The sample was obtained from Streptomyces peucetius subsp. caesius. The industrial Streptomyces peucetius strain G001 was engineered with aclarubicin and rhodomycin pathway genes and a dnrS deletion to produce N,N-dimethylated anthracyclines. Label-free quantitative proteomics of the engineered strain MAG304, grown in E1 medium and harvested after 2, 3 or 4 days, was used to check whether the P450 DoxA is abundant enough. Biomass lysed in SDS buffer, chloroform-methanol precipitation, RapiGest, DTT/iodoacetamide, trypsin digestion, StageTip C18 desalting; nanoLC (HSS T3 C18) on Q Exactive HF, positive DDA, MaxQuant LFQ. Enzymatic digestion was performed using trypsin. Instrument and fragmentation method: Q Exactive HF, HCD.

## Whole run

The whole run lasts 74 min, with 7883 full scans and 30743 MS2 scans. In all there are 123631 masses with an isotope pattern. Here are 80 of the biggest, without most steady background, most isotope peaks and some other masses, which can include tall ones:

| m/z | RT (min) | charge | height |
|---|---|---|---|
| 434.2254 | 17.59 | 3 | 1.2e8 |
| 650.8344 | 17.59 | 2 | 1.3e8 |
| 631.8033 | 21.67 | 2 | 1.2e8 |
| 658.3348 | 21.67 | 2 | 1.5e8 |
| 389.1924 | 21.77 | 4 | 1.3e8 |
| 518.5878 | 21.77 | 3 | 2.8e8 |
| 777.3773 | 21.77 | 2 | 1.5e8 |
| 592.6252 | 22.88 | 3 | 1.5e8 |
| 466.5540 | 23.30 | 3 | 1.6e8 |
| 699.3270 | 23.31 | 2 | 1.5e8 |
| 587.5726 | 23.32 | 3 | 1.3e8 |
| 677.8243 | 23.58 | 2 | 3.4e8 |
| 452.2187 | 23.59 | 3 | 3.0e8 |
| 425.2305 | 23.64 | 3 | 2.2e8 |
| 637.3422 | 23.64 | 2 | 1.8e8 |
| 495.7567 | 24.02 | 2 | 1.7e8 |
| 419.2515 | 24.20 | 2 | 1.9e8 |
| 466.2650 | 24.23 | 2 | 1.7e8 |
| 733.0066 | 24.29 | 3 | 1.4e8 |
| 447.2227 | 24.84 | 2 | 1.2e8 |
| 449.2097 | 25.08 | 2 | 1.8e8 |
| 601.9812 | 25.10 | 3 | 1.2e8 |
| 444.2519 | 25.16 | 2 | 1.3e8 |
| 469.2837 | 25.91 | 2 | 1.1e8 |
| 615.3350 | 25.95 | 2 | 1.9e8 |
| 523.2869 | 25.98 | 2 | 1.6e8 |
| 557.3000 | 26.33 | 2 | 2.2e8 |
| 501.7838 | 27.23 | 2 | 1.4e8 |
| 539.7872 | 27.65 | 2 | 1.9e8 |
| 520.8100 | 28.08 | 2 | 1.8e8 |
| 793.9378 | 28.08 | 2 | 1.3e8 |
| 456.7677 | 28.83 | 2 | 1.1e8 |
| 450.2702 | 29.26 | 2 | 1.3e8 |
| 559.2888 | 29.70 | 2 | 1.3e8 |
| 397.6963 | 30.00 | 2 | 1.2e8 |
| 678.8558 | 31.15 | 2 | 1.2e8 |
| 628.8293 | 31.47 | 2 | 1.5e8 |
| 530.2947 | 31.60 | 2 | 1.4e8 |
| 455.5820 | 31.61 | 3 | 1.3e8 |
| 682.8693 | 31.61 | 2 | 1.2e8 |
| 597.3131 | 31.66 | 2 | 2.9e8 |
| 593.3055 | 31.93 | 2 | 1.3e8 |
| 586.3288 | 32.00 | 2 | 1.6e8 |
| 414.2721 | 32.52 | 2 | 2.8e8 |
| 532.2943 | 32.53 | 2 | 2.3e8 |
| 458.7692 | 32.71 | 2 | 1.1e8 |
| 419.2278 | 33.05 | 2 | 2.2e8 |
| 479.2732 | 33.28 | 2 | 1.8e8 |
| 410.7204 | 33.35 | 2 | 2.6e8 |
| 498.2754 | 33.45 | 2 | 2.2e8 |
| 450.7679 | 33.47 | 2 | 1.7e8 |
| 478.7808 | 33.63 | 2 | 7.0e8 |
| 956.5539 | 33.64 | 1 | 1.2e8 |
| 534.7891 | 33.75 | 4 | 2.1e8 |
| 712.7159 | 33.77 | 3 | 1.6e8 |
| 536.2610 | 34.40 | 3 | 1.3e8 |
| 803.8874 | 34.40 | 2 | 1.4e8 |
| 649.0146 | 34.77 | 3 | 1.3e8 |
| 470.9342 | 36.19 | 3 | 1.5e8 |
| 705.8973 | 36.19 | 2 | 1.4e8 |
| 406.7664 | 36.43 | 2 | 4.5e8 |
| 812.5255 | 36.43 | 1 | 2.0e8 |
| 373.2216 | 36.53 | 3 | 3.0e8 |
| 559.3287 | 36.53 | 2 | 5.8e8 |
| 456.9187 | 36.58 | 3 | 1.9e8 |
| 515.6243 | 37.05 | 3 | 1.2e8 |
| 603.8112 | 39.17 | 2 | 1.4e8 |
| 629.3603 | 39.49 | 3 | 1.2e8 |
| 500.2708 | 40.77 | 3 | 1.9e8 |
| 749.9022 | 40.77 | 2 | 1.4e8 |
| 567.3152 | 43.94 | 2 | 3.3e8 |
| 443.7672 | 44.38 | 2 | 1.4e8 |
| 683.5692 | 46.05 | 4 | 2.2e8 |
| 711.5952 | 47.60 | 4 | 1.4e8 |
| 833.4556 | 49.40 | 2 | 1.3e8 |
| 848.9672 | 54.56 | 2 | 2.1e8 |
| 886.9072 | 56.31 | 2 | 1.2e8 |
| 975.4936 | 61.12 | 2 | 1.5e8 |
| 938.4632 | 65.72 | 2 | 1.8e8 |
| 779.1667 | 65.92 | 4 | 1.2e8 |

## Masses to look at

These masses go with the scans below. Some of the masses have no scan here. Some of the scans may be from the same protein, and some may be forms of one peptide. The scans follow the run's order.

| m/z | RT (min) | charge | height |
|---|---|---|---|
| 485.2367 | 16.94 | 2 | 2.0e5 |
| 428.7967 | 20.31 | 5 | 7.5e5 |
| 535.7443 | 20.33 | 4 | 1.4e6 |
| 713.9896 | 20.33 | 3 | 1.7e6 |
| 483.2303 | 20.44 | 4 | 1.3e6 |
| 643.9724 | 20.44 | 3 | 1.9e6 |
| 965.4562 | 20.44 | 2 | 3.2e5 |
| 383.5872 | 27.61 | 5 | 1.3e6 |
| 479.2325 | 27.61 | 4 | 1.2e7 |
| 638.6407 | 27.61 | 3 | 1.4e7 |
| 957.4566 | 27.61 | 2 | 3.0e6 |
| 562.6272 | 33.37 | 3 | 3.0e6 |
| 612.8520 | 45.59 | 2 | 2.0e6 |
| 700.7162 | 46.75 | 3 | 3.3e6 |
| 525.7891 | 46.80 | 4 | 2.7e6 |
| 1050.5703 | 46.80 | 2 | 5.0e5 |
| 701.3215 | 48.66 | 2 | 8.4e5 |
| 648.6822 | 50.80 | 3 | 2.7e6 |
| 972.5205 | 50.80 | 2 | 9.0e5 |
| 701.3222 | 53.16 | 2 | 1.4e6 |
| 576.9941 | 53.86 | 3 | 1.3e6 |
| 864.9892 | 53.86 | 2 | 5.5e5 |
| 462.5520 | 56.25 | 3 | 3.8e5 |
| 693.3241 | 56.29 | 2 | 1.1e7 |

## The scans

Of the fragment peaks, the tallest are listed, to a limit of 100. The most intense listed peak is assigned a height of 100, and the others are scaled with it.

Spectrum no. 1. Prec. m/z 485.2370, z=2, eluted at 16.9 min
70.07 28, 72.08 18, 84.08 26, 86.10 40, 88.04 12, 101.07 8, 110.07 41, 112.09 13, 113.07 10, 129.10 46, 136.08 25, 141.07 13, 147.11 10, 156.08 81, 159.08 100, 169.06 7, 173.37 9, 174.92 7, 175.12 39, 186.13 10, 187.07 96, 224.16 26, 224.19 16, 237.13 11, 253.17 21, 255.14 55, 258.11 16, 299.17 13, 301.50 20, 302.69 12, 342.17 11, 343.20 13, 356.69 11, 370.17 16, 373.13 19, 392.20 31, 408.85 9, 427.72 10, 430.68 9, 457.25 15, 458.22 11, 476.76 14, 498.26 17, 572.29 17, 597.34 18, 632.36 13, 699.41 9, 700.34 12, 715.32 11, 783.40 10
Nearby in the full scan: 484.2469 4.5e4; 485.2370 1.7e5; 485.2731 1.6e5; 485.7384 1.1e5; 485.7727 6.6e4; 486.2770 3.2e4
Marked peaks:
| m/z | ion |
|---|---|
| 156.08 | y(1)+ +H |
| 255.14 | y(2)+ +V |
| 370.17 | y(3)+ +D |
| 498.26 | y(4)+ +K |
| 597.34 | y(5)+ +V |
| 299.17 | y(5)++ |
| 356.69 | y(6)++ +D |
| 783.40 | y(7)+ +A |
| 392.20 | y(7)++ |
| 427.72 | y(8)++ +A |
| 187.07 | b(2)+ +DA |
| 258.11 | b(3)+ +A |
| 373.13 | b(4)+ +D |
| 715.32 | b(7)+ +VKD |
| 237.13 | y(2)-H2O+ |
| 169.06 | b(2)-H2O+ |
| 88.04 | a(1)+ |
| 159.08 | a(2)+ |
| 343.20 | int. DVK |
| 458.22 | int. DVKD |
| 72.08 | imm(V) |
| 84.08 | imm(K-NH3) |
| 110.07 | imm(H) |
Leading candidate: DAADVKDVH, 99%
Source protein: Pyruvate kinase (pyk, A0ABY6IF33)

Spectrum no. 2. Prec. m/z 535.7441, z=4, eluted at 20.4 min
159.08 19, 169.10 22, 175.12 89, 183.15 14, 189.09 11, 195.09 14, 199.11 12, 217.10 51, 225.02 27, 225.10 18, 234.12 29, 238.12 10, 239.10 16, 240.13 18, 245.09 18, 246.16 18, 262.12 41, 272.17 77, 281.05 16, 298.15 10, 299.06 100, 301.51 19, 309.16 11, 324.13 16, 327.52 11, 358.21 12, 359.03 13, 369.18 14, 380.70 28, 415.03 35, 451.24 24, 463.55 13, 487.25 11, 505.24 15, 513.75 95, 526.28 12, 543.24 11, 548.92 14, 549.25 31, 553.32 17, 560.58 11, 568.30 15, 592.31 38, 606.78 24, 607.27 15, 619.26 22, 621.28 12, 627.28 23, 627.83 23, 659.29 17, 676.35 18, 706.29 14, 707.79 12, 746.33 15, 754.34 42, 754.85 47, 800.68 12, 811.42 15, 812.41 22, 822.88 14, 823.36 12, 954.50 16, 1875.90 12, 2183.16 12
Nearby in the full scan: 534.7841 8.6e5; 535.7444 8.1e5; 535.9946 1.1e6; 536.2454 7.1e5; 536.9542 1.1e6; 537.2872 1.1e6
Marked peaks:
| m/z | ion |
|---|---|
| 175.12 | y(1)+ +R |
| 380.70 | y(5)++ |
| 513.75 | y(7)++ +HE |
| 606.78 | y(9)++ +AD |
| 754.34 | y(12)++ +GTH |
| 822.88 | y(13)++ +H |
| 548.92 | y(13)+++ |
| 262.12 | b(2)+ +FN |
| 505.24 | y(7)-NH3++ |
| 245.09 | b(2)-NH3+ |
| 234.12 | a(2)+ |
| 324.13 | int. HAD |
| 754.85 | y(12)++ 13C |
Leading candidate: FNFSHGTHADHEERYHR, 90%
Source protein: Pyruvate kinase (pyk, A0ABY6IF33)

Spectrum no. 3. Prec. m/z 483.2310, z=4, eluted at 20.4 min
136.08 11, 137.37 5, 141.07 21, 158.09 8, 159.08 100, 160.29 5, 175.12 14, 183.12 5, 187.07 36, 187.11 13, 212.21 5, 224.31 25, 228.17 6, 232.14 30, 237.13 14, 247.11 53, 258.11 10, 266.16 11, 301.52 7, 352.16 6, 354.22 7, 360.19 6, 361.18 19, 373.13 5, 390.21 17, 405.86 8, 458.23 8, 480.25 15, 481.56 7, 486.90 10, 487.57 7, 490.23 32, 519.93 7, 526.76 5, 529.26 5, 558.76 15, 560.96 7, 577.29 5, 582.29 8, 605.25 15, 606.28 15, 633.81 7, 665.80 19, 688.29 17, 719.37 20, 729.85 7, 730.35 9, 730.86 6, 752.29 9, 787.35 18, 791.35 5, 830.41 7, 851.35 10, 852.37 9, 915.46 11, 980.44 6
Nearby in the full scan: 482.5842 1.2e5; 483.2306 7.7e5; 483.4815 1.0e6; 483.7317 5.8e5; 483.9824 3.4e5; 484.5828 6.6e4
Compared with scan 1, the neutral mass is about 960.44 Da heavier. Shared peaks include that scan's b(2)+, b(3)+ and b(4)+.
Marked peaks:
| m/z | ion |
|---|---|
| 175.12 | y(1)+ +R |
| 232.14 | y(2)+ +G |
| 361.18 | y(3)+ +E |
| 490.23 | y(4)+ +E |
| 605.25 | y(5)+ +D |
| 752.29 | y(6)+ +M(ox) |
| 851.35 | y(7)+ +V |
| 558.76 | y(9)++ +HK |
| 405.86 | y(10)+++ +V |
| 665.80 | y(11)++ +D |
| 729.85 | y(12)++ +K |
| 486.90 | y(12)+++ |
| 519.93 | y(13)+++ +V |
| 187.07 | b(2)+ +DA |
| 258.11 | b(3)+ +A |
| 373.13 | b(4)+ +D |
| 158.09 | y(1)-NH3+ |
| 688.29 | y(6)-CH4SO+ |
| 787.35 | y(7)-CH4SO+ |
| 915.46 | y(8)-CH4SO+ |
| 526.76 | y(9)-CH4SO++ |
| 633.81 | y(11)-CH4SO++ |
| 582.29 | b(6)-H2O+ |
| 159.08 | a(2)+ |
| 228.17 | int. VK |
| 237.13 | int. VH |
| 266.16 | int. HK |
| 352.16 | int. DVH |
| 458.23 | int. DVKD |
| 480.25 | int. KDVH |
| 730.35 | y(12)++ 13C |
Leading candidate: DAADVKDVHKVM(ox)DEEGR, 99%
Source protein: Pyruvate kinase (pyk, A0ABY6IF33)

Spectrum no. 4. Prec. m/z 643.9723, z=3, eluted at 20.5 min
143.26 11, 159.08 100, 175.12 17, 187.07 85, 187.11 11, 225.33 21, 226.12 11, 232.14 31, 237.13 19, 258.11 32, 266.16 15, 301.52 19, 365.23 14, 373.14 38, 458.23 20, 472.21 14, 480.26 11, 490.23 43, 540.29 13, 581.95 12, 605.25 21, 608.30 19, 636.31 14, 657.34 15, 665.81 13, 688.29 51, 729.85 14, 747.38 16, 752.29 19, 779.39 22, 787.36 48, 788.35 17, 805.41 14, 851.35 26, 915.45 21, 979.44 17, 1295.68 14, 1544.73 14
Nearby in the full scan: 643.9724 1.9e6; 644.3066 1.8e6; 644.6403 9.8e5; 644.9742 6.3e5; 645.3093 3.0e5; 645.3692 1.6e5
The same neutral mass as scan 3, in a different charge state and at about the same time. Shared peaks include scan 3's y(1)+, y(2)+, y(4)+, y(5)+, y(6)+, y(7)+, y(11)++ and y(12)++.
Marked peaks:
| m/z | ion |
|---|---|
| 175.12 | y(1)+ +R |
| 232.14 | y(2)+ +G |
| 490.23 | y(4)+ +EE |
| 605.25 | y(5)+ +D |
| 752.29 | y(6)+ +M(ox) |
| 851.35 | y(7)+ +V |
| 979.44 | y(8)+ +K |
| 608.30 | y(10)++ +VH |
| 665.81 | y(11)++ +D |
| 729.85 | y(12)++ +K |
| 779.39 | y(13)++ +V |
| 581.95 | y(15)+++ +AD |
| 187.07 | b(2)+ +DA |
| 258.11 | b(3)+ +A |
| 373.14 | b(4)+ +D |
| 540.29 | b(10)++ |
| 472.21 | y(4)-H2O+ |
| 688.29 | y(6)-CH4SO+ |
| 787.36 | y(7)-CH4SO+ |
| 159.08 | a(2)+ |
| 237.13 | int. VH |
| 266.16 | int. HK |
| 365.23 | int. VHK |
| 458.23 | int. DVKD |
| 480.26 | int. KDVH |
Leading candidate: DAADVKDVHKVM(ox)DEEGR, 99%
Source protein: Pyruvate kinase (pyk, A0ABY6IF33)

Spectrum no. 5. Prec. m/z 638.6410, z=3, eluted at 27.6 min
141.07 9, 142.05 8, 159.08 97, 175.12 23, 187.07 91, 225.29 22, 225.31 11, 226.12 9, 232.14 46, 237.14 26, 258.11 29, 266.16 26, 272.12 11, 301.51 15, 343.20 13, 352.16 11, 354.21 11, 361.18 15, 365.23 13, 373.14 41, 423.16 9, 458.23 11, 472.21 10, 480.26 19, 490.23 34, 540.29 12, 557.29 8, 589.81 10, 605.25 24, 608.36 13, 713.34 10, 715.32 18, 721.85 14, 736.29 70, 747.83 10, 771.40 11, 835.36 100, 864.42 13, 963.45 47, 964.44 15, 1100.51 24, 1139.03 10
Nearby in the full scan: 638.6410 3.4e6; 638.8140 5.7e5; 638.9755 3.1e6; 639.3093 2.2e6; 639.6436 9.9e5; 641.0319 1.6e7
Relative to scan 3, the neutral mass is about 15.99 Da lighter. The peaks in common include scan 3's b(2)+, b(3)+, b(4)+, y(1)+, y(2)+, y(3)+, y(4)+ and y(5)+. Shifted by that mass, divided by the ion's charge: scan 3's y(6)+ to 736.29, y(7)+ to 835.36, y(12)++ to 721.85.
Marked peaks:
| m/z | ion |
|---|---|
| 175.12 | y(1)+ +R |
| 232.14 | y(2)+ +G |
| 361.18 | y(3)+ +E |
| 490.23 | y(4)+ +E |
| 605.25 | y(5)+ +D |
| 736.29 | y(6)+ +M |
| 835.36 | y(7)+ +V |
| 963.45 | y(8)+ +K |
| 1100.51 | y(9)+ +H |
| 721.85 | y(12)++ +KDV |
| 771.40 | y(13)++ +V |
| 864.42 | y(15)++ +AD |
| 187.07 | b(2)+ +DA |
| 258.11 | b(3)+ +A |
| 373.14 | b(4)+ +D |
| 472.21 | b(5)+ +V |
| 715.32 | b(7)+ +KD |
| 540.29 | b(10)++ +VHK |
| 589.81 | b(11)++ +V |
| 713.34 | y(12)-NH3++ |
| 159.08 | a(2)+ |
| 237.14 | int. VH |
| 266.16 | int. HK |
| 343.20 | int. DVK |
| 352.16 | int. DVH |
| 365.23 | int. VHK |
| 458.23 | int. DVKD |
Leading candidate: DAADVKDVHKVMDEEGR, 99%
Source protein: Pyruvate kinase (pyk, A0ABY6IF33)

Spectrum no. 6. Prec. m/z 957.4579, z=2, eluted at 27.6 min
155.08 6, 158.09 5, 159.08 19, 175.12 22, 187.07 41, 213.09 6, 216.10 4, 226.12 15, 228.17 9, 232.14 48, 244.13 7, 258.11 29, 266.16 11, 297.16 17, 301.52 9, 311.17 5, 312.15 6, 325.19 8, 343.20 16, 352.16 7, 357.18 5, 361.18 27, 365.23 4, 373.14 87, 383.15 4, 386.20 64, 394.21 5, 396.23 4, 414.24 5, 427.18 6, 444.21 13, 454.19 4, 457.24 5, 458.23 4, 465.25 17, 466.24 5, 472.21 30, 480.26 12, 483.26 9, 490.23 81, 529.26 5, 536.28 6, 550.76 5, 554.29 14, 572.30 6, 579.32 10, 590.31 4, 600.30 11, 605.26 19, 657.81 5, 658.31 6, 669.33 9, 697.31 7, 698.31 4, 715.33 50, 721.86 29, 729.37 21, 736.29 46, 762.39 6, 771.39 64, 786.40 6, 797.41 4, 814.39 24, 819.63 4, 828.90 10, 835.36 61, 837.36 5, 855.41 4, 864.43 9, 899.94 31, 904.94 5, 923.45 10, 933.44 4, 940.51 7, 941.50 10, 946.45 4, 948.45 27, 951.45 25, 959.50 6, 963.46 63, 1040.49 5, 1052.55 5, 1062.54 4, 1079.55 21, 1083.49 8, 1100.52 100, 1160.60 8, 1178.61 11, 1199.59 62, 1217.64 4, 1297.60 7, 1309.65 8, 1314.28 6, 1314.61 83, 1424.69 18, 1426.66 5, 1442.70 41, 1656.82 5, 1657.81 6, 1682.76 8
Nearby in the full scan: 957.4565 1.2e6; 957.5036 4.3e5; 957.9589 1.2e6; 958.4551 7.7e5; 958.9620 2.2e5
Same neutral mass as scan 5, at another charge and at about the same time. Shared peaks include scan 5's y(5)+, y(6)+, y(7)+, y(8)+, y(9)+, y(12)++, y(13)++ and y(15)++.
Marked peaks:
| m/z | ion |
|---|---|
| 175.12 | y(1)+ +R |
| 232.14 | y(2)+ +G |
| 361.18 | y(3)+ +E |
| 490.23 | y(4)+ +E |
| 605.26 | y(5)+ +D |
| 736.29 | y(6)+ +M |
| 835.36 | y(7)+ +V |
| 963.46 | y(8)+ +K |
| 1100.52 | y(9)+ +H |
| 550.76 | y(9)++ |
| 1199.59 | y(10)+ +V |
| 1314.61 | y(11)+ +D |
| 657.81 | y(11)++ |
| 1442.70 | y(12)+ +K |
| 721.86 | y(12)++ |
| 771.39 | y(13)++ +V |
| 1656.82 | y(14)+ +D |
| 828.90 | y(14)++ |
| 864.43 | y(15)++ +A |
| 899.94 | y(16)++ +A |
| 187.07 | b(2)+ +DA |
| 258.11 | b(3)+ +A |
| 373.14 | b(4)+ +D |
| 472.21 | b(5)+ +V |
| 600.30 | b(6)+ +K |
| 715.33 | b(7)+ +D |
| 814.39 | b(8)+ +V |
| 951.45 | b(9)+ +H |
| 1079.55 | b(10)+ +K |
| 1178.61 | b(11)+ +V |
| 1309.65 | b(12)+ +M |
| 1424.69 | b(13)+ +D |
| 1682.76 | b(15)+ +EE |
| 158.09 | y(1)-NH3+ |
| 1083.49 | y(9)-NH3+ |
| 1297.60 | y(11)-NH3+ |
| 762.39 | y(13)-H2O++ |
| 855.41 | y(15)-H2O++ |
| 454.19 | b(5)-H2O+ |
| 697.31 | b(7)-H2O+ |
| 698.31 | b(7)-NH3+ |
| 933.44 | b(9)-H2O+ |
| 1160.60 | b(11)-H2O+ |
| 159.08 | a(2)+ |
| 444.21 | a(5)+ |
| 786.40 | a(8)+ |
| 948.45 | precursor-H2O++ |
| 228.17 | int. VK |
| 244.13 | int. KD |
| 266.16 | int. HK |
| 352.16 | int. DVH |
| 357.18 | int. AADV |
| 365.23 | int. VHK |
| 414.24 | int. ADVK |
| 458.23 | int. DVKD |
| 480.26 | int. KDVH |
| 658.31 | y(11)++ 13C |
Leading candidate: DAADVKDVHKVMDEEGR, 99%
Source protein: Pyruvate kinase (pyk, A0ABY6IF33)

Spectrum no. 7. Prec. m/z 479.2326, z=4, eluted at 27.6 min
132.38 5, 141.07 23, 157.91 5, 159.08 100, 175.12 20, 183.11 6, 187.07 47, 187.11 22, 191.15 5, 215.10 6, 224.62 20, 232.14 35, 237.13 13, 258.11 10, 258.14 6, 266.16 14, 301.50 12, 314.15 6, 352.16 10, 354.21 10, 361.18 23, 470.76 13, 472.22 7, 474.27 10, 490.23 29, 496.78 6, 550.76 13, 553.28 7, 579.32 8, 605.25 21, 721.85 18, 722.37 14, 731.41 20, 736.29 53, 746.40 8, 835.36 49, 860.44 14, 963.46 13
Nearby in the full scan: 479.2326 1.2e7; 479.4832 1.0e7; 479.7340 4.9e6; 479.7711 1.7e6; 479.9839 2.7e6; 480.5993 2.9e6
Same neutral mass as scan 6, in a different charge state and at about the same time. The peaks in common include scan 6's y(3)+, y(4)+, y(5)+, y(6)+, y(7)+, y(8)+, y(9)++ and y(12)++.
Marked peaks:
| m/z | ion |
|---|---|
| 175.12 | y(1)+ +R |
| 232.14 | y(2)+ +G |
| 361.18 | y(3)+ +E |
| 490.23 | y(4)+ +E |
| 605.25 | y(5)+ +D |
| 736.29 | y(6)+ +M |
| 835.36 | y(7)+ +V |
| 963.46 | y(8)+ +K |
| 550.76 | y(9)++ +H |
| 721.85 | y(12)++ +KDV |
| 187.07 | b(2)+ +DA |
| 258.11 | b(3)+ +A |
| 472.22 | y(4)-H2O+ |
| 159.08 | a(2)+ |
| 187.11 | int. DV-CO |
| 215.10 | int. DV |
| 237.13 | int. VH |
| 266.16 | int. HK |
| 352.16 | int. DVH |
Leading candidate: DAADVKDVHKVMDEEGR, 99%
Source protein: Pyruvate kinase (pyk, A0ABY6IF33)

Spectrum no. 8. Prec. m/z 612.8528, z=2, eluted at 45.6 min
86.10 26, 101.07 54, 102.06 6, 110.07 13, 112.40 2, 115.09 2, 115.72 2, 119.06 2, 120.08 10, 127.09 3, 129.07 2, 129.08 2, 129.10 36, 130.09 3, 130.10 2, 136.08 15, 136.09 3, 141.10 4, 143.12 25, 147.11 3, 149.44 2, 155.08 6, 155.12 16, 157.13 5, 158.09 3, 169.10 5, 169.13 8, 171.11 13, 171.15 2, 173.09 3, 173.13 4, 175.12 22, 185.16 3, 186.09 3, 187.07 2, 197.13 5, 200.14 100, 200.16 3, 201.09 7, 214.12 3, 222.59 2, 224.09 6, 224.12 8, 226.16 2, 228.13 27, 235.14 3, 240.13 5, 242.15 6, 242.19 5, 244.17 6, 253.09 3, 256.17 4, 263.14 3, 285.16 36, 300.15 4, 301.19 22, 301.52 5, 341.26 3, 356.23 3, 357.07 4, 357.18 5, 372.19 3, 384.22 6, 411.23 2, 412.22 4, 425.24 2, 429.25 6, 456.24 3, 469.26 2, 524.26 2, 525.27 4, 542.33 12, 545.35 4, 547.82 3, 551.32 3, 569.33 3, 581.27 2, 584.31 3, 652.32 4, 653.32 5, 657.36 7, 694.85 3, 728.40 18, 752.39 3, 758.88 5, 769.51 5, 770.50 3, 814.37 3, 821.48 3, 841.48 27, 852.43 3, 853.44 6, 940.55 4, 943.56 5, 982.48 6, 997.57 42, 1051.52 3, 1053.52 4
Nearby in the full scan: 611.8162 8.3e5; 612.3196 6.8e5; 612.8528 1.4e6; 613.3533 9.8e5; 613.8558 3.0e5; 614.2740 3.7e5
Marked peaks:
| m/z | ion |
|---|---|
| 147.11 | y(1)+ +K |
| 244.17 | y(2)+ +P |
| 301.19 | y(3)+ +G |
| 429.25 | y(4)+ +Q |
| 542.33 | y(5)+ +L |
| 657.36 | y(6)+ +D |
| 728.40 | y(7)+ +A |
| 841.48 | y(8)+ +L |
| 940.55 | y(9)+ +V |
| 997.57 | y(10)+ +G |
| 129.07 | b(1)+ +(cam)-A |
| 228.13 | b(2)+ +V |
| 285.16 | b(3)+ +G |
| 384.22 | b(4)+ +V |
| 129.10 | y(1)-H2O+ |
| 130.09 | y(1)-NH3+ |
| 226.16 | y(2)-H2O+ |
| 411.23 | y(4)-H2O+ |
| 412.22 | y(4)-NH3+ |
| 101.07 | a(1)+ |
| 200.14 | a(2)+ |
| 127.09 | int. GP-CO |
| 155.08 | int. GP |
| 187.07 | int. AD |
| 242.15 | int. LQ |
| 256.17 | int. VGV |
| 300.15 | int. LAD |
| 357.18 | int. DLQ |
| 86.10 | imm(L/I) |
Leading candidate: (cam)-AVGVLADLQGPK, 85% or none of these, 15%
Source protein: Pyruvate kinase (pyk, A0ABY6IF33)

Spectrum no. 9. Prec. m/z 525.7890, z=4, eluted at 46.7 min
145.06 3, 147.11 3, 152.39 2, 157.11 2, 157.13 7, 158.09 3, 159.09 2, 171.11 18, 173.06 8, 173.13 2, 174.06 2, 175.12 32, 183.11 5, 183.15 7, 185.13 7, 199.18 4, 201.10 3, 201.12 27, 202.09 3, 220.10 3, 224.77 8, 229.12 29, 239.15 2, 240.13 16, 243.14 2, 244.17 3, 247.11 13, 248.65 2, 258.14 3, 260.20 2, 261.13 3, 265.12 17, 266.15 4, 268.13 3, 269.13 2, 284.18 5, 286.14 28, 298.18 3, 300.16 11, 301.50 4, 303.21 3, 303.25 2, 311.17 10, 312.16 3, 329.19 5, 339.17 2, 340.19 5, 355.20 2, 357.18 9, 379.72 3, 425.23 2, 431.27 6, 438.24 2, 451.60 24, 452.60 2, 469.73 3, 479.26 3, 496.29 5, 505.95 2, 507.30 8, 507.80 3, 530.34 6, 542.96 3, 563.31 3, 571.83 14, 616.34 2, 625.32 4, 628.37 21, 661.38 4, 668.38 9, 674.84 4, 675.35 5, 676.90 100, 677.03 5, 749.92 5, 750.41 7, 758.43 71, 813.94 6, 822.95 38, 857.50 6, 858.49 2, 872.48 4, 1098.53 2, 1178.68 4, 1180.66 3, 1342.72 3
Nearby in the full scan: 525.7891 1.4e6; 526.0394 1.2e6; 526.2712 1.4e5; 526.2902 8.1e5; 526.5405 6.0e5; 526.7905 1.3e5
Marked peaks:
| m/z | ion |
|---|---|
| 175.12 | y(1)+ +R |
| 303.21 | y(2)+ +K |
| 431.27 | y(3)+ +Q |
| 530.34 | y(4)+ +V |
| 661.38 | y(5)+ +M |
| 758.43 | y(6)+ +P |
| 379.72 | y(6)++ |
| 857.50 | y(7)+ +V |
| 507.30 | y(8)++ +R |
| 571.83 | y(9)++ +E |
| 628.37 | y(10)++ +L |
| 676.90 | y(11)++ +P |
| 451.60 | y(11)+++ |
| 505.95 | y(12)+++ +Y |
| 822.95 | y(13)++ +E |
| 872.48 | y(14)++ +V |
| 173.06 | b(2)+ +GD |
| 286.14 | b(3)+ +L |
| 357.18 | b(4)+ +A |
| 1342.72 | b(12)+ |
| 157.11 | y(1)-H2O+ |
| 158.09 | y(1)-NH3+ |
| 563.31 | y(9)-NH3++ |
| 668.38 | y(11)-NH3++ |
| 749.92 | y(12)-NH3++ |
| 813.94 | y(13)-H2O++ |
| 268.13 | b(3)-H2O+ |
| 339.17 | b(4)-H2O+ |
| 438.24 | b(5)-H2O+ |
| 145.06 | a(2)+ |
| 258.14 | a(3)+ |
| 157.13 | int. LA-CO |
| 171.11 | int. AV |
| 185.13 | int. LA |
| 201.12 | int. DL-CO |
| 229.12 | int. DL |
| 243.14 | int. LE |
| 261.13 | int. YP |
| 300.16 | int. DLA |
| 340.19 | int. PLE |
| 496.29 | int. PLER |
Leading candidate: GDLAVEYPLERVPMVQKR, 99%
Source protein: Pyruvate kinase (pyk, A0ABY6IF33)

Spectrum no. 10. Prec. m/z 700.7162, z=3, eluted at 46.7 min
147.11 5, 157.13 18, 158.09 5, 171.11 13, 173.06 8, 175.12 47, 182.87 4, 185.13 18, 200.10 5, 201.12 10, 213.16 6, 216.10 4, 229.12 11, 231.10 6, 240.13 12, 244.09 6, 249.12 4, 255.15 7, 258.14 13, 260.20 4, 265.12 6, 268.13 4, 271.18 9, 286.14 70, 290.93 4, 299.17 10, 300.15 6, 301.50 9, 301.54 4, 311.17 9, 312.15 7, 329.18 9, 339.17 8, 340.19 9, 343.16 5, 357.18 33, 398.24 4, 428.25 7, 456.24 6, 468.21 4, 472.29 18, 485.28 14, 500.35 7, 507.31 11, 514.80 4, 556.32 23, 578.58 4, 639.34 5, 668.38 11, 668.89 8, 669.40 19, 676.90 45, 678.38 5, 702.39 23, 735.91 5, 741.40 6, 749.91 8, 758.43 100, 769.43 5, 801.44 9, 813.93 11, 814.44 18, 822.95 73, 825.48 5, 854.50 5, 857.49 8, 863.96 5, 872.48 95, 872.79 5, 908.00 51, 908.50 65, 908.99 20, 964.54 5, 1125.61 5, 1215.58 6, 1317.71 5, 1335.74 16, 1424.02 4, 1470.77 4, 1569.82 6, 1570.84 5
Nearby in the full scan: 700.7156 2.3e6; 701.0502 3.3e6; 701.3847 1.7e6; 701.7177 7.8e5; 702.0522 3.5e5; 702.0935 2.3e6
The same neutral mass as scan 9, at another charge and at about the same time. Recurring here: scan 9's b(4)+, y(1)+, y(6)+, y(7)+, y(8)++, y(11)++, y(13)++ and y(14)++.
Marked peaks:
| m/z | ion |
|---|---|
| 175.12 | y(1)+ +R |
| 758.43 | y(6)+ |
| 857.49 | y(7)+ +V |
| 507.31 | y(8)++ +R |
| 676.90 | y(11)++ +PLE |
| 822.95 | y(13)++ +EY |
| 872.48 | y(14)++ +V |
| 908.00 | y(15)++ +A |
| 964.54 | y(16)++ +L |
| 173.06 | b(2)+ +GD |
| 286.14 | b(3)+ +L |
| 357.18 | b(4)+ +A |
| 456.24 | b(5)+ +V |
| 158.09 | y(1)-NH3+ |
| 1125.61 | y(9)-NH3+ |
| 1335.74 | y(11)-NH3+ |
| 668.38 | y(11)-NH3++ |
| 749.91 | y(12)-NH3++ |
| 813.93 | y(13)-H2O++ |
| 814.44 | y(13)-NH3++ |
| 863.96 | y(14)-NH3++ |
| 268.13 | b(3)-H2O+ |
| 339.17 | b(4)-H2O+ |
| 258.14 | a(3)+ |
| 329.18 | a(4)+ |
| 428.25 | a(5)+ |
| 157.13 | int. LA-CO |
| 171.11 | int. AV |
| 185.13 | int. LA |
| 201.12 | int. DL-CO |
| 229.12 | int. DL |
| 300.15 | int. DLA |
| 340.19 | int. PLE |
| 908.50 | y(15)++ 13C |
Leading candidate: GDLAVEYPLERVPMVQKR, 99%
Source protein: Pyruvate kinase (pyk, A0ABY6IF33)

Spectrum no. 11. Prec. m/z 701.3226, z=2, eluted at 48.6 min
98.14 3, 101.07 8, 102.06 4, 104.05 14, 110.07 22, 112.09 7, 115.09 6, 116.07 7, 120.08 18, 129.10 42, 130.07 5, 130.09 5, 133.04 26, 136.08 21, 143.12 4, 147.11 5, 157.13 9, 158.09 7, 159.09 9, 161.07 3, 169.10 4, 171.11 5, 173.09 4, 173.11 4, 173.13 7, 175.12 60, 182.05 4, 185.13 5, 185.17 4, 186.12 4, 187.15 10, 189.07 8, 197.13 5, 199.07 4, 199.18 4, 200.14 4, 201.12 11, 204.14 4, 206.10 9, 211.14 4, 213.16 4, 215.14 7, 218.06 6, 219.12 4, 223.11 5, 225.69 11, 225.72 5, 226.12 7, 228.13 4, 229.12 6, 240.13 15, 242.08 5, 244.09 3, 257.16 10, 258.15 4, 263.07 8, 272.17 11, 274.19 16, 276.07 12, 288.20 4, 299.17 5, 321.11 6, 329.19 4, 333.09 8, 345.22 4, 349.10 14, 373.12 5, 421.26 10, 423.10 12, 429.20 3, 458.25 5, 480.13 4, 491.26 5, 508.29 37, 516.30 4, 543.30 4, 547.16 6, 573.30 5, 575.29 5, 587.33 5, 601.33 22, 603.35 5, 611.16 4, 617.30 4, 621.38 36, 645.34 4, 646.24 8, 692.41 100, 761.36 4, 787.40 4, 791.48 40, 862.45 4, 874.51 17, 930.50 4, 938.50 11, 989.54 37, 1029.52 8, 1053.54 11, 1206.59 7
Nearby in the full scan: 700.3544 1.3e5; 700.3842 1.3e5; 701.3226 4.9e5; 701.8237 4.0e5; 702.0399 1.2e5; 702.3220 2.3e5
Marked peaks:
| m/z | ion |
|---|---|
| 175.12 | y(1)+ +R |
| 274.19 | y(2)+ +V |
| 421.26 | y(3)+ +F |
| 508.29 | y(4)+ +S |
| 621.38 | y(5)+ +L |
| 692.41 | y(6)+ +A |
| 791.48 | y(7)+ +V |
| 1053.54 | y(9)+ +DM(ox) |
| 189.07 | b(2)+ +MG |
| 349.10 | b(3)+ +C(cam) |
| 611.16 | b(5)+ +DM(ox) |
| 158.09 | y(1)-NH3+ |
| 257.16 | y(2)-NH3+ |
| 491.26 | y(4)-NH3+ |
| 874.51 | y(8)-CH4SO+ |
| 989.54 | y(9)-CH4SO+ |
| 547.16 | b(5)-CH4SO+ |
| 161.07 | a(2)+ |
| 321.11 | a(3)+ |
| 143.12 | int. VA-CO |
| 157.13 | int. AL-CO |
| 171.11 | int. VA |
| 173.13 | int. LS-CO |
| 185.13 | int. AL |
| 201.12 | int. LS |
| 218.06 | int. GC(cam) |
| 263.07 | int. DM(ox) |
| 276.07 | int. C(cam)D |
| 333.09 | int. GC(cam)D |
| 423.10 | int. C(cam)DM(ox) |
| 104.05 | imm(M) |
| 112.09 | imm(R-NH3) |
| 120.08 | imm(F) |
| 133.04 | imm(C(cam)) |
Leading candidate: MGC(cam)DM(ox)VALSFVR, 99%
Source protein: Pyruvate kinase (pyk, A0ABY6IF33)

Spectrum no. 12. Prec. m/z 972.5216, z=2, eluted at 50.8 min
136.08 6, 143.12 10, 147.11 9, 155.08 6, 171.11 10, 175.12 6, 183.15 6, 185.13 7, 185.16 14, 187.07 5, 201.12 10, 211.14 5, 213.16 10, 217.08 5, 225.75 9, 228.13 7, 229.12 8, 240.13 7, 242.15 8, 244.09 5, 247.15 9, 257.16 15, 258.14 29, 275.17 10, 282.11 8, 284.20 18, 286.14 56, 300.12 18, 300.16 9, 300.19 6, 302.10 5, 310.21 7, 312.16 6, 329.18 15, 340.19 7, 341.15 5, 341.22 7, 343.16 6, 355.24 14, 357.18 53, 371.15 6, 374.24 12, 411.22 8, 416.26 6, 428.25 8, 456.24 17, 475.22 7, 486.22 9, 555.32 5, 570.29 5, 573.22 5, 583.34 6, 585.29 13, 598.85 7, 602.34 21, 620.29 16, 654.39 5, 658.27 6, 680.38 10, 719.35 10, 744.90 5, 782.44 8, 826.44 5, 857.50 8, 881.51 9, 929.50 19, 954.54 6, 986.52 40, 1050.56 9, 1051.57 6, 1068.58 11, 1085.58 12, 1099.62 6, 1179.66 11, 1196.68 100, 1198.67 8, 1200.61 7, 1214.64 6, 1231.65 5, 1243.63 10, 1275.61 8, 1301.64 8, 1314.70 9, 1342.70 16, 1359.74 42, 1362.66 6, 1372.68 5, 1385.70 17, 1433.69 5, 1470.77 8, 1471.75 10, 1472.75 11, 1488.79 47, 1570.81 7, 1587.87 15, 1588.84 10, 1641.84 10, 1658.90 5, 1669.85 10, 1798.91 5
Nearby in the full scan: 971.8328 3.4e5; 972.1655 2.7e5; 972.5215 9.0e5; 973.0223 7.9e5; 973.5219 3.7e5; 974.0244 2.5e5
Relative to scan 10, this peptide measures about 156.10 Da lighter. The peaks in common include scan 10's b(3)+ and b(4)+. Moved by the same mass, divided by the ion's charge: that scan's y(6)+ to 602.34 (y(5)+ here), y(11)++ to 598.85 (y(10)++ here), y(13)++ to 744.90 (y(12)++ here).
Marked peaks:
| m/z | ion |
|---|---|
| 147.11 | y(1)+ +K |
| 275.17 | y(2)+ +Q |
| 374.24 | y(3)+ +V |
| 602.34 | y(5)+ +PM |
| 857.50 | y(7)+ +RV |
| 1196.68 | y(10)+ +PLE |
| 598.85 | y(10)++ |
| 1359.74 | y(11)+ +Y |
| 680.38 | y(11)++ |
| 1488.79 | y(12)+ +E |
| 744.90 | y(12)++ |
| 1587.87 | y(13)+ +V |
| 1658.90 | y(14)+ +A |
| 286.14 | b(3)+ +GDL |
| 357.18 | b(4)+ +A |
| 585.29 | b(6)+ +VE |
| 1243.63 | b(11)+ |
| 1342.70 | b(12)+ +V |
| 1570.81 | b(14)+ +PM |
| 1669.85 | b(15)+ +V |
| 257.16 | y(2)-H2O+ |
| 1179.66 | y(10)-NH3+ |
| 1470.77 | y(12)-H2O+ |
| 1471.75 | y(12)-NH3+ |
| 258.14 | a(3)+ |
| 329.18 | a(4)+ |
| 1314.70 | a(12)+ |
| 143.12 | int. AV-CO |
| 171.11 | int. AV |
| 183.15 | int. PL-CO |
| 185.13 | int. LA |
| 201.12 | int. DL-CO |
| 211.14 | int. PL |
| 228.13 | int. VQ |
| 229.12 | int. DL |
| 284.20 | int. LAV |
| 300.16 | int. DLA |
| 340.19 | int. PLE |
| 136.08 | imm(Y) |
| 1472.75 | y(12)-NH3+ 13C |
Leading candidate: GDLAVEYPLERVPMVQK, 99%
Source protein: Pyruvate kinase (pyk, A0ABY6IF33)

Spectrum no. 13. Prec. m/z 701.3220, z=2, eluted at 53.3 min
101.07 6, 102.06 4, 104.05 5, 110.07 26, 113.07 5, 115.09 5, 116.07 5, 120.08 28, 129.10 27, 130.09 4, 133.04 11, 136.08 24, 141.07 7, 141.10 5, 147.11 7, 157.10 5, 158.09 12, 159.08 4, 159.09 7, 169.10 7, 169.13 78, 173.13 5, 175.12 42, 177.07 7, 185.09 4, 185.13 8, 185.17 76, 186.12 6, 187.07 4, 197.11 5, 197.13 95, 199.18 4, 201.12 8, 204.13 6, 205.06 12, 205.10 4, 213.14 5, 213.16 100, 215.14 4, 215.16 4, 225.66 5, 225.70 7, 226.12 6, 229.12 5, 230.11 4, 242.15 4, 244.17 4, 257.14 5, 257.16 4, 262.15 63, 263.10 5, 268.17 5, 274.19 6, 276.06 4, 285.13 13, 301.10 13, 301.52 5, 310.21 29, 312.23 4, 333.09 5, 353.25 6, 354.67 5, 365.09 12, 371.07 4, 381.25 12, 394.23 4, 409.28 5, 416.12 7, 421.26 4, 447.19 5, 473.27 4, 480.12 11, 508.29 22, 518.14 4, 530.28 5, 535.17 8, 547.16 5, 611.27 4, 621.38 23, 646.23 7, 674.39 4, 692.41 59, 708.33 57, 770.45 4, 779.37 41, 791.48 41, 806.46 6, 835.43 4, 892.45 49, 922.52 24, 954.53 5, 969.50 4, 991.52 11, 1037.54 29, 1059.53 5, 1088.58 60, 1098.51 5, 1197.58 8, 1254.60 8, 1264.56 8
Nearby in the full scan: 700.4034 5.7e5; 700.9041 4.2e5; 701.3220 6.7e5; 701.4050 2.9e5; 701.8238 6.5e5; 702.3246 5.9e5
The same precursor as scan 11, but 5 min later. A modification may sit on another residue here, which would move the fragments between the two sites. Shared peaks include scan 11's y(1)+, y(2)+, y(3)+, y(4)+, y(5)+, y(6)+ and y(7)+.
Marked peaks:
| m/z | ion |
|---|---|
| 175.12 | y(1)+ +R |
| 274.19 | y(2)+ +V |
| 421.26 | y(3)+ +F |
| 508.29 | y(4)+ +S |
| 621.38 | y(5)+ +L |
| 692.41 | y(6)+ +A |
| 791.48 | y(7)+ +V |
| 922.52 | y(8)+ +M |
| 1037.54 | y(9)+ +D |
| 1197.58 | y(10)+ +C(cam) |
| 1254.60 | y(11)+ +G |
| 205.06 | b(2)+ +M(ox)G |
| 365.09 | b(3)+ +C(cam) |
| 480.12 | b(4)+ +D |
| 158.09 | y(1)-NH3+ |
| 257.16 | y(2)-NH3+ |
| 674.39 | y(6)-H2O+ |
| 141.07 | b(2)-CH4SO+ |
| 301.10 | b(3)-CH4SO+ |
| 416.12 | b(4)-CH4SO+ |
| 547.16 | b(5)-CH4SO+ |
| 177.07 | a(2)+ |
| 333.09 | int. GC(cam)D |
| 104.05 | imm(M) |
| 120.08 | imm(F) |
| 133.04 | imm(C(cam)) |
Leading candidate: M(ox)GC(cam)DMVALSFVR, 99%
Source protein: Pyruvate kinase (pyk, A0ABY6IF33)
Likely interfering peptide: VLVPVIAPYADSR [z=2] - b(2)+ 213.16, y(2)+ 262.15, b(3)+ 312.23, b(4)+ 409.28, y(6)+ 708.33, y(7)+ 779.37, y(8)+ 892.45, y(9)+ 991.52, y(10)+ 1088.58

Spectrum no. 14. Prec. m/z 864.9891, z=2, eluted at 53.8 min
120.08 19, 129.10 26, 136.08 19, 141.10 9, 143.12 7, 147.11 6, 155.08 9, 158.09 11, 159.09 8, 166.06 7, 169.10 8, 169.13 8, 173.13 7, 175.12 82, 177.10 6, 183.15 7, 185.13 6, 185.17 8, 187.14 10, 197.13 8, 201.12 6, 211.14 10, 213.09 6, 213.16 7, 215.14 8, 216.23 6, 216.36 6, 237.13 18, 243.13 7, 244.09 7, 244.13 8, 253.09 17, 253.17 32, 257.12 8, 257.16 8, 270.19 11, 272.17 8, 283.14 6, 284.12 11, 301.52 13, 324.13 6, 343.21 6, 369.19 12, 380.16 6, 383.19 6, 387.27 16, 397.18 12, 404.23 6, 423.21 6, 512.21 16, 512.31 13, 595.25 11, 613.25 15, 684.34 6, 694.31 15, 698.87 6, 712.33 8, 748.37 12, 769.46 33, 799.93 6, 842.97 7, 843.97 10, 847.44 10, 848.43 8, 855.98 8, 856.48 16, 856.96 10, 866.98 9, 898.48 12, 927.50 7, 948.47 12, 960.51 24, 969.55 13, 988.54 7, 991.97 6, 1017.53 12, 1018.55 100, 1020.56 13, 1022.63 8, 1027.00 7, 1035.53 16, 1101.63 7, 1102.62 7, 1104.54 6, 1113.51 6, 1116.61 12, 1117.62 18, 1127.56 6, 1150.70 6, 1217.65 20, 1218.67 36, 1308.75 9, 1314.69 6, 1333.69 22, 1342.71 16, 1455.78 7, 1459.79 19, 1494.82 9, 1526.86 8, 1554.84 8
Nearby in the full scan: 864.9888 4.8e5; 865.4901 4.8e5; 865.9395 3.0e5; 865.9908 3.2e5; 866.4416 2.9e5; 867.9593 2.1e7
Marked peaks:
| m/z | ion |
|---|---|
| 175.12 | y(1)+ +R |
| 387.27 | y(3)+ +LV |
| 769.46 | y(7)+ |
| 969.55 | y(9)+ +AE |
| 1116.61 | y(10)+ +F |
| 1217.65 | y(11)+ +T |
| 1459.79 | y(13)+ +LE |
| 270.19 | b(2)+ +IR |
| 512.31 | b(4)+ +LE |
| 960.51 | b(8)+ |
| 1017.53 | b(9)+ +G |
| 1342.71 | b(12)+ +PVE |
| 1455.78 | b(13)+ +L |
| 1554.84 | b(14)+ +V |
| 158.09 | y(1)-NH3+ |
| 257.16 | y(2)-NH3+ |
| 799.93 | y(14)-NH3++ |
| 253.17 | b(2)-NH3+ |
| 1526.86 | a(14)+ |
| 855.98 | precursor-H2O++ |
| 856.48 | precursor-NH3++ |
| 284.12 | int. EGP |
| 383.19 | int. EGPV |
| 120.08 | imm(F) |
Leading candidate: IRLETFAEGPVELVR, 99%
Source protein: Pyruvate kinase (pyk, A0ABY6IF33)

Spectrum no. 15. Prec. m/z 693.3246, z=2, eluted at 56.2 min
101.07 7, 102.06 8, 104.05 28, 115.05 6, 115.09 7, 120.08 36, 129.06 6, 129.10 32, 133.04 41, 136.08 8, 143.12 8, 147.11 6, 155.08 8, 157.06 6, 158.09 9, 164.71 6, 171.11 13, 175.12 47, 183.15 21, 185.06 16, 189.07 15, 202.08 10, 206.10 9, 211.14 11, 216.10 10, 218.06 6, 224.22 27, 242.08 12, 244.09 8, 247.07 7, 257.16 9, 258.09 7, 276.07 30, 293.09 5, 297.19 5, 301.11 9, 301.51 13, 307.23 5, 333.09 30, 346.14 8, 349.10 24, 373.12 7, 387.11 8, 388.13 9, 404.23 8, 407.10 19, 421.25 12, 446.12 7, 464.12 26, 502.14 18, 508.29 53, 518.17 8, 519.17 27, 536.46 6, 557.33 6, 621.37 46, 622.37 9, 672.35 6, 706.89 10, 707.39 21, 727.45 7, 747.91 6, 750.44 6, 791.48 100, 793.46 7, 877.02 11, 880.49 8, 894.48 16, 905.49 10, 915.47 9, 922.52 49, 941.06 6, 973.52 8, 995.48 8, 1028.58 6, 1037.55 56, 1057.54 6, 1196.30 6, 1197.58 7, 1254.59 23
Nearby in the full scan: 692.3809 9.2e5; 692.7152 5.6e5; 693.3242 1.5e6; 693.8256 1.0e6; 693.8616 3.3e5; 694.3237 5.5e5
Compared with scan 13, the neutral mass is about 15.99 Da lighter. Recurring here: scan 13's y(3)+, y(4)+, y(5)+, y(7)+, y(8)+, y(9)+, y(10)+ and y(11)+. Moved by the same mass: that scan's b(2)+ to 189.07, b(3)+ to 349.10, b(4)+ to 464.12.
Marked peaks:
| m/z | ion |
|---|---|
| 175.12 | y(1)+ +R |
| 421.25 | y(3)+ +FV |
| 508.29 | y(4)+ +S |
| 621.37 | y(5)+ +L |
| 791.48 | y(7)+ +VA |
| 922.52 | y(8)+ +M |
| 1037.55 | y(9)+ +D |
| 1197.58 | y(10)+ +C(cam) |
| 1254.59 | y(11)+ +G |
| 189.07 | b(2)+ +MG |
| 349.10 | b(3)+ +C(cam) |
| 464.12 | b(4)+ +D |
| 158.09 | y(1)-NH3+ |
| 257.16 | y(2)-NH3+ |
| 404.23 | y(3)-NH3+ |
| 905.49 | y(8)-NH3+ |
| 446.12 | b(4)-H2O+ |
| 143.12 | int. VA-CO |
| 171.11 | int. VA |
| 218.06 | int. GC(cam) |
| 247.07 | int. DM |
| 276.07 | int. C(cam)D |
| 333.09 | int. GC(cam)D |
| 346.14 | int. DMV |
| 407.10 | int. C(cam)DM |
| 104.05 | imm(M) |
| 120.08 | imm(F) |
| 133.04 | imm(C(cam)) |
Leading candidate: MGC(cam)DMVALSFVR, 99%
Source protein: Pyruvate kinase (pyk, A0ABY6IF33)

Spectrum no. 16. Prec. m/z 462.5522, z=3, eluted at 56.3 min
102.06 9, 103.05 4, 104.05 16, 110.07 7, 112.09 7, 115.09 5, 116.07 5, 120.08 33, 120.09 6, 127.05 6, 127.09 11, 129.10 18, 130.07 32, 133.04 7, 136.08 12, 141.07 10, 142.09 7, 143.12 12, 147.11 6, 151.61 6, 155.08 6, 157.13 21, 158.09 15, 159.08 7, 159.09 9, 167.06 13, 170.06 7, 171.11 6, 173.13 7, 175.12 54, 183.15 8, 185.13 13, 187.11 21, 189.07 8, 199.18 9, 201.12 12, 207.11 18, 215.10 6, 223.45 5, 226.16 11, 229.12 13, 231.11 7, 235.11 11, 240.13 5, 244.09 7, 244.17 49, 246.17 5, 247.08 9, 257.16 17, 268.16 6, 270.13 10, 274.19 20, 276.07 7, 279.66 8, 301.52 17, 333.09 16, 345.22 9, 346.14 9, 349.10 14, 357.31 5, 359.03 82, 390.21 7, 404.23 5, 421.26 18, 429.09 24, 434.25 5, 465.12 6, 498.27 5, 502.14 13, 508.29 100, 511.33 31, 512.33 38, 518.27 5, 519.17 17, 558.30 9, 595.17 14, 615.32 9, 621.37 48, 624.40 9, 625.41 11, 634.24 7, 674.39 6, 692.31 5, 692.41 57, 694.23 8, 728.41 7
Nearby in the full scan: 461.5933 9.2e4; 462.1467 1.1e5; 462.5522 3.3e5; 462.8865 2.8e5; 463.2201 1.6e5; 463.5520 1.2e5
Same neutral mass as scan 15, in a different charge state and at about the same time. The peaks in common include scan 15's b(2)+, b(3)+, y(1)+, y(3)+, y(4)+ and y(5)+.
Marked peaks:
| m/z | ion |
|---|---|
| 175.12 | y(1)+ +R |
| 274.19 | y(2)+ +V |
| 421.26 | y(3)+ +F |
| 508.29 | y(4)+ +S |
| 621.37 | y(5)+ +L |
| 692.41 | y(6)+ +A |
| 189.07 | b(2)+ +MG |
| 349.10 | b(3)+ +C(cam) |
| 595.17 | b(5)+ +DM |
| 694.23 | b(6)+ +V |
| 158.09 | y(1)-NH3+ |
| 257.16 | y(2)-NH3+ |
| 404.23 | y(3)-NH3+ |
| 333.09 | int. GC(cam)D |
| 346.14 | int. DMV |
| 104.05 | imm(M) |
| 112.09 | imm(R-NH3) |
| 120.08 | imm(F) |
| 133.04 | imm(C(cam)) |
Leading candidate: MGC(cam)DMVALSFVR, 99%
Source protein: Pyruvate kinase (pyk, A0ABY6IF33)

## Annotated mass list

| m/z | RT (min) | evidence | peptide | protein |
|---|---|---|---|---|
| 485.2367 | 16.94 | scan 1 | DAADVKDVH | pyk |
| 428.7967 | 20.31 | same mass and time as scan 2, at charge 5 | FNFSHGTHADHEERYHR | pyk |
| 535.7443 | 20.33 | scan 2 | FNFSHGTHADHEERYHR | pyk |
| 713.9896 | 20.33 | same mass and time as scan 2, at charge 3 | FNFSHGTHADHEERYHR | pyk |
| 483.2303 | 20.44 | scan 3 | DAADVKDVHKVM(ox)DEEGR | pyk |
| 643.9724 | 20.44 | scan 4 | DAADVKDVHKVM(ox)DEEGR | pyk |
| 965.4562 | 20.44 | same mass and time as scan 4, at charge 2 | DAADVKDVHKVM(ox)DEEGR | pyk |
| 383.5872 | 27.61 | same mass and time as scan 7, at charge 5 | DAADVKDVHKVMDEEGR | pyk |
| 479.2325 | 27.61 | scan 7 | DAADVKDVHKVMDEEGR | pyk |
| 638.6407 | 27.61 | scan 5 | DAADVKDVHKVMDEEGR | pyk |
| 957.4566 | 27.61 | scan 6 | DAADVKDVHKVMDEEGR | pyk |
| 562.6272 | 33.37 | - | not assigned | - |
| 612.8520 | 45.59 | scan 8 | (cam)-AVGVLADLQGPK | pyk |
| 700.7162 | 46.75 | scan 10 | GDLAVEYPLERVPMVQKR | pyk |
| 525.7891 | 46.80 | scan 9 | GDLAVEYPLERVPMVQKR | pyk |
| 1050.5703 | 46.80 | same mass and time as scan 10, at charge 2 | GDLAVEYPLERVPMVQKR | pyk |
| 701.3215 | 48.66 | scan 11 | MGC(cam)DM(ox)VALSFVR | pyk |
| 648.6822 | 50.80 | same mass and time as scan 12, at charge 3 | GDLAVEYPLERVPMVQK | pyk |
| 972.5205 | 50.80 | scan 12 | GDLAVEYPLERVPMVQK | pyk |
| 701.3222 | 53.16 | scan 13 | M(ox)GC(cam)DMVALSFVR | pyk |
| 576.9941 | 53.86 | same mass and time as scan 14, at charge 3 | IRLETFAEGPVELVR | pyk |
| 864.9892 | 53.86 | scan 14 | IRLETFAEGPVELVR | pyk |
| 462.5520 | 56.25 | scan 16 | MGC(cam)DMVALSFVR | pyk |
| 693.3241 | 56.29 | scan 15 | MGC(cam)DMVALSFVR | pyk |

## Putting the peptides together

- Scans 1, 2, 3, 4, 5, 6, 7, 8, 9, 10, 11, 12, 13, 14, 15 and 16: 8 peptides of Pyruvate kinase (pyk, A0ABY6IF33). These scans cover residues 33-49, 60-86, 182-210 and 242-259 of its 476 residues.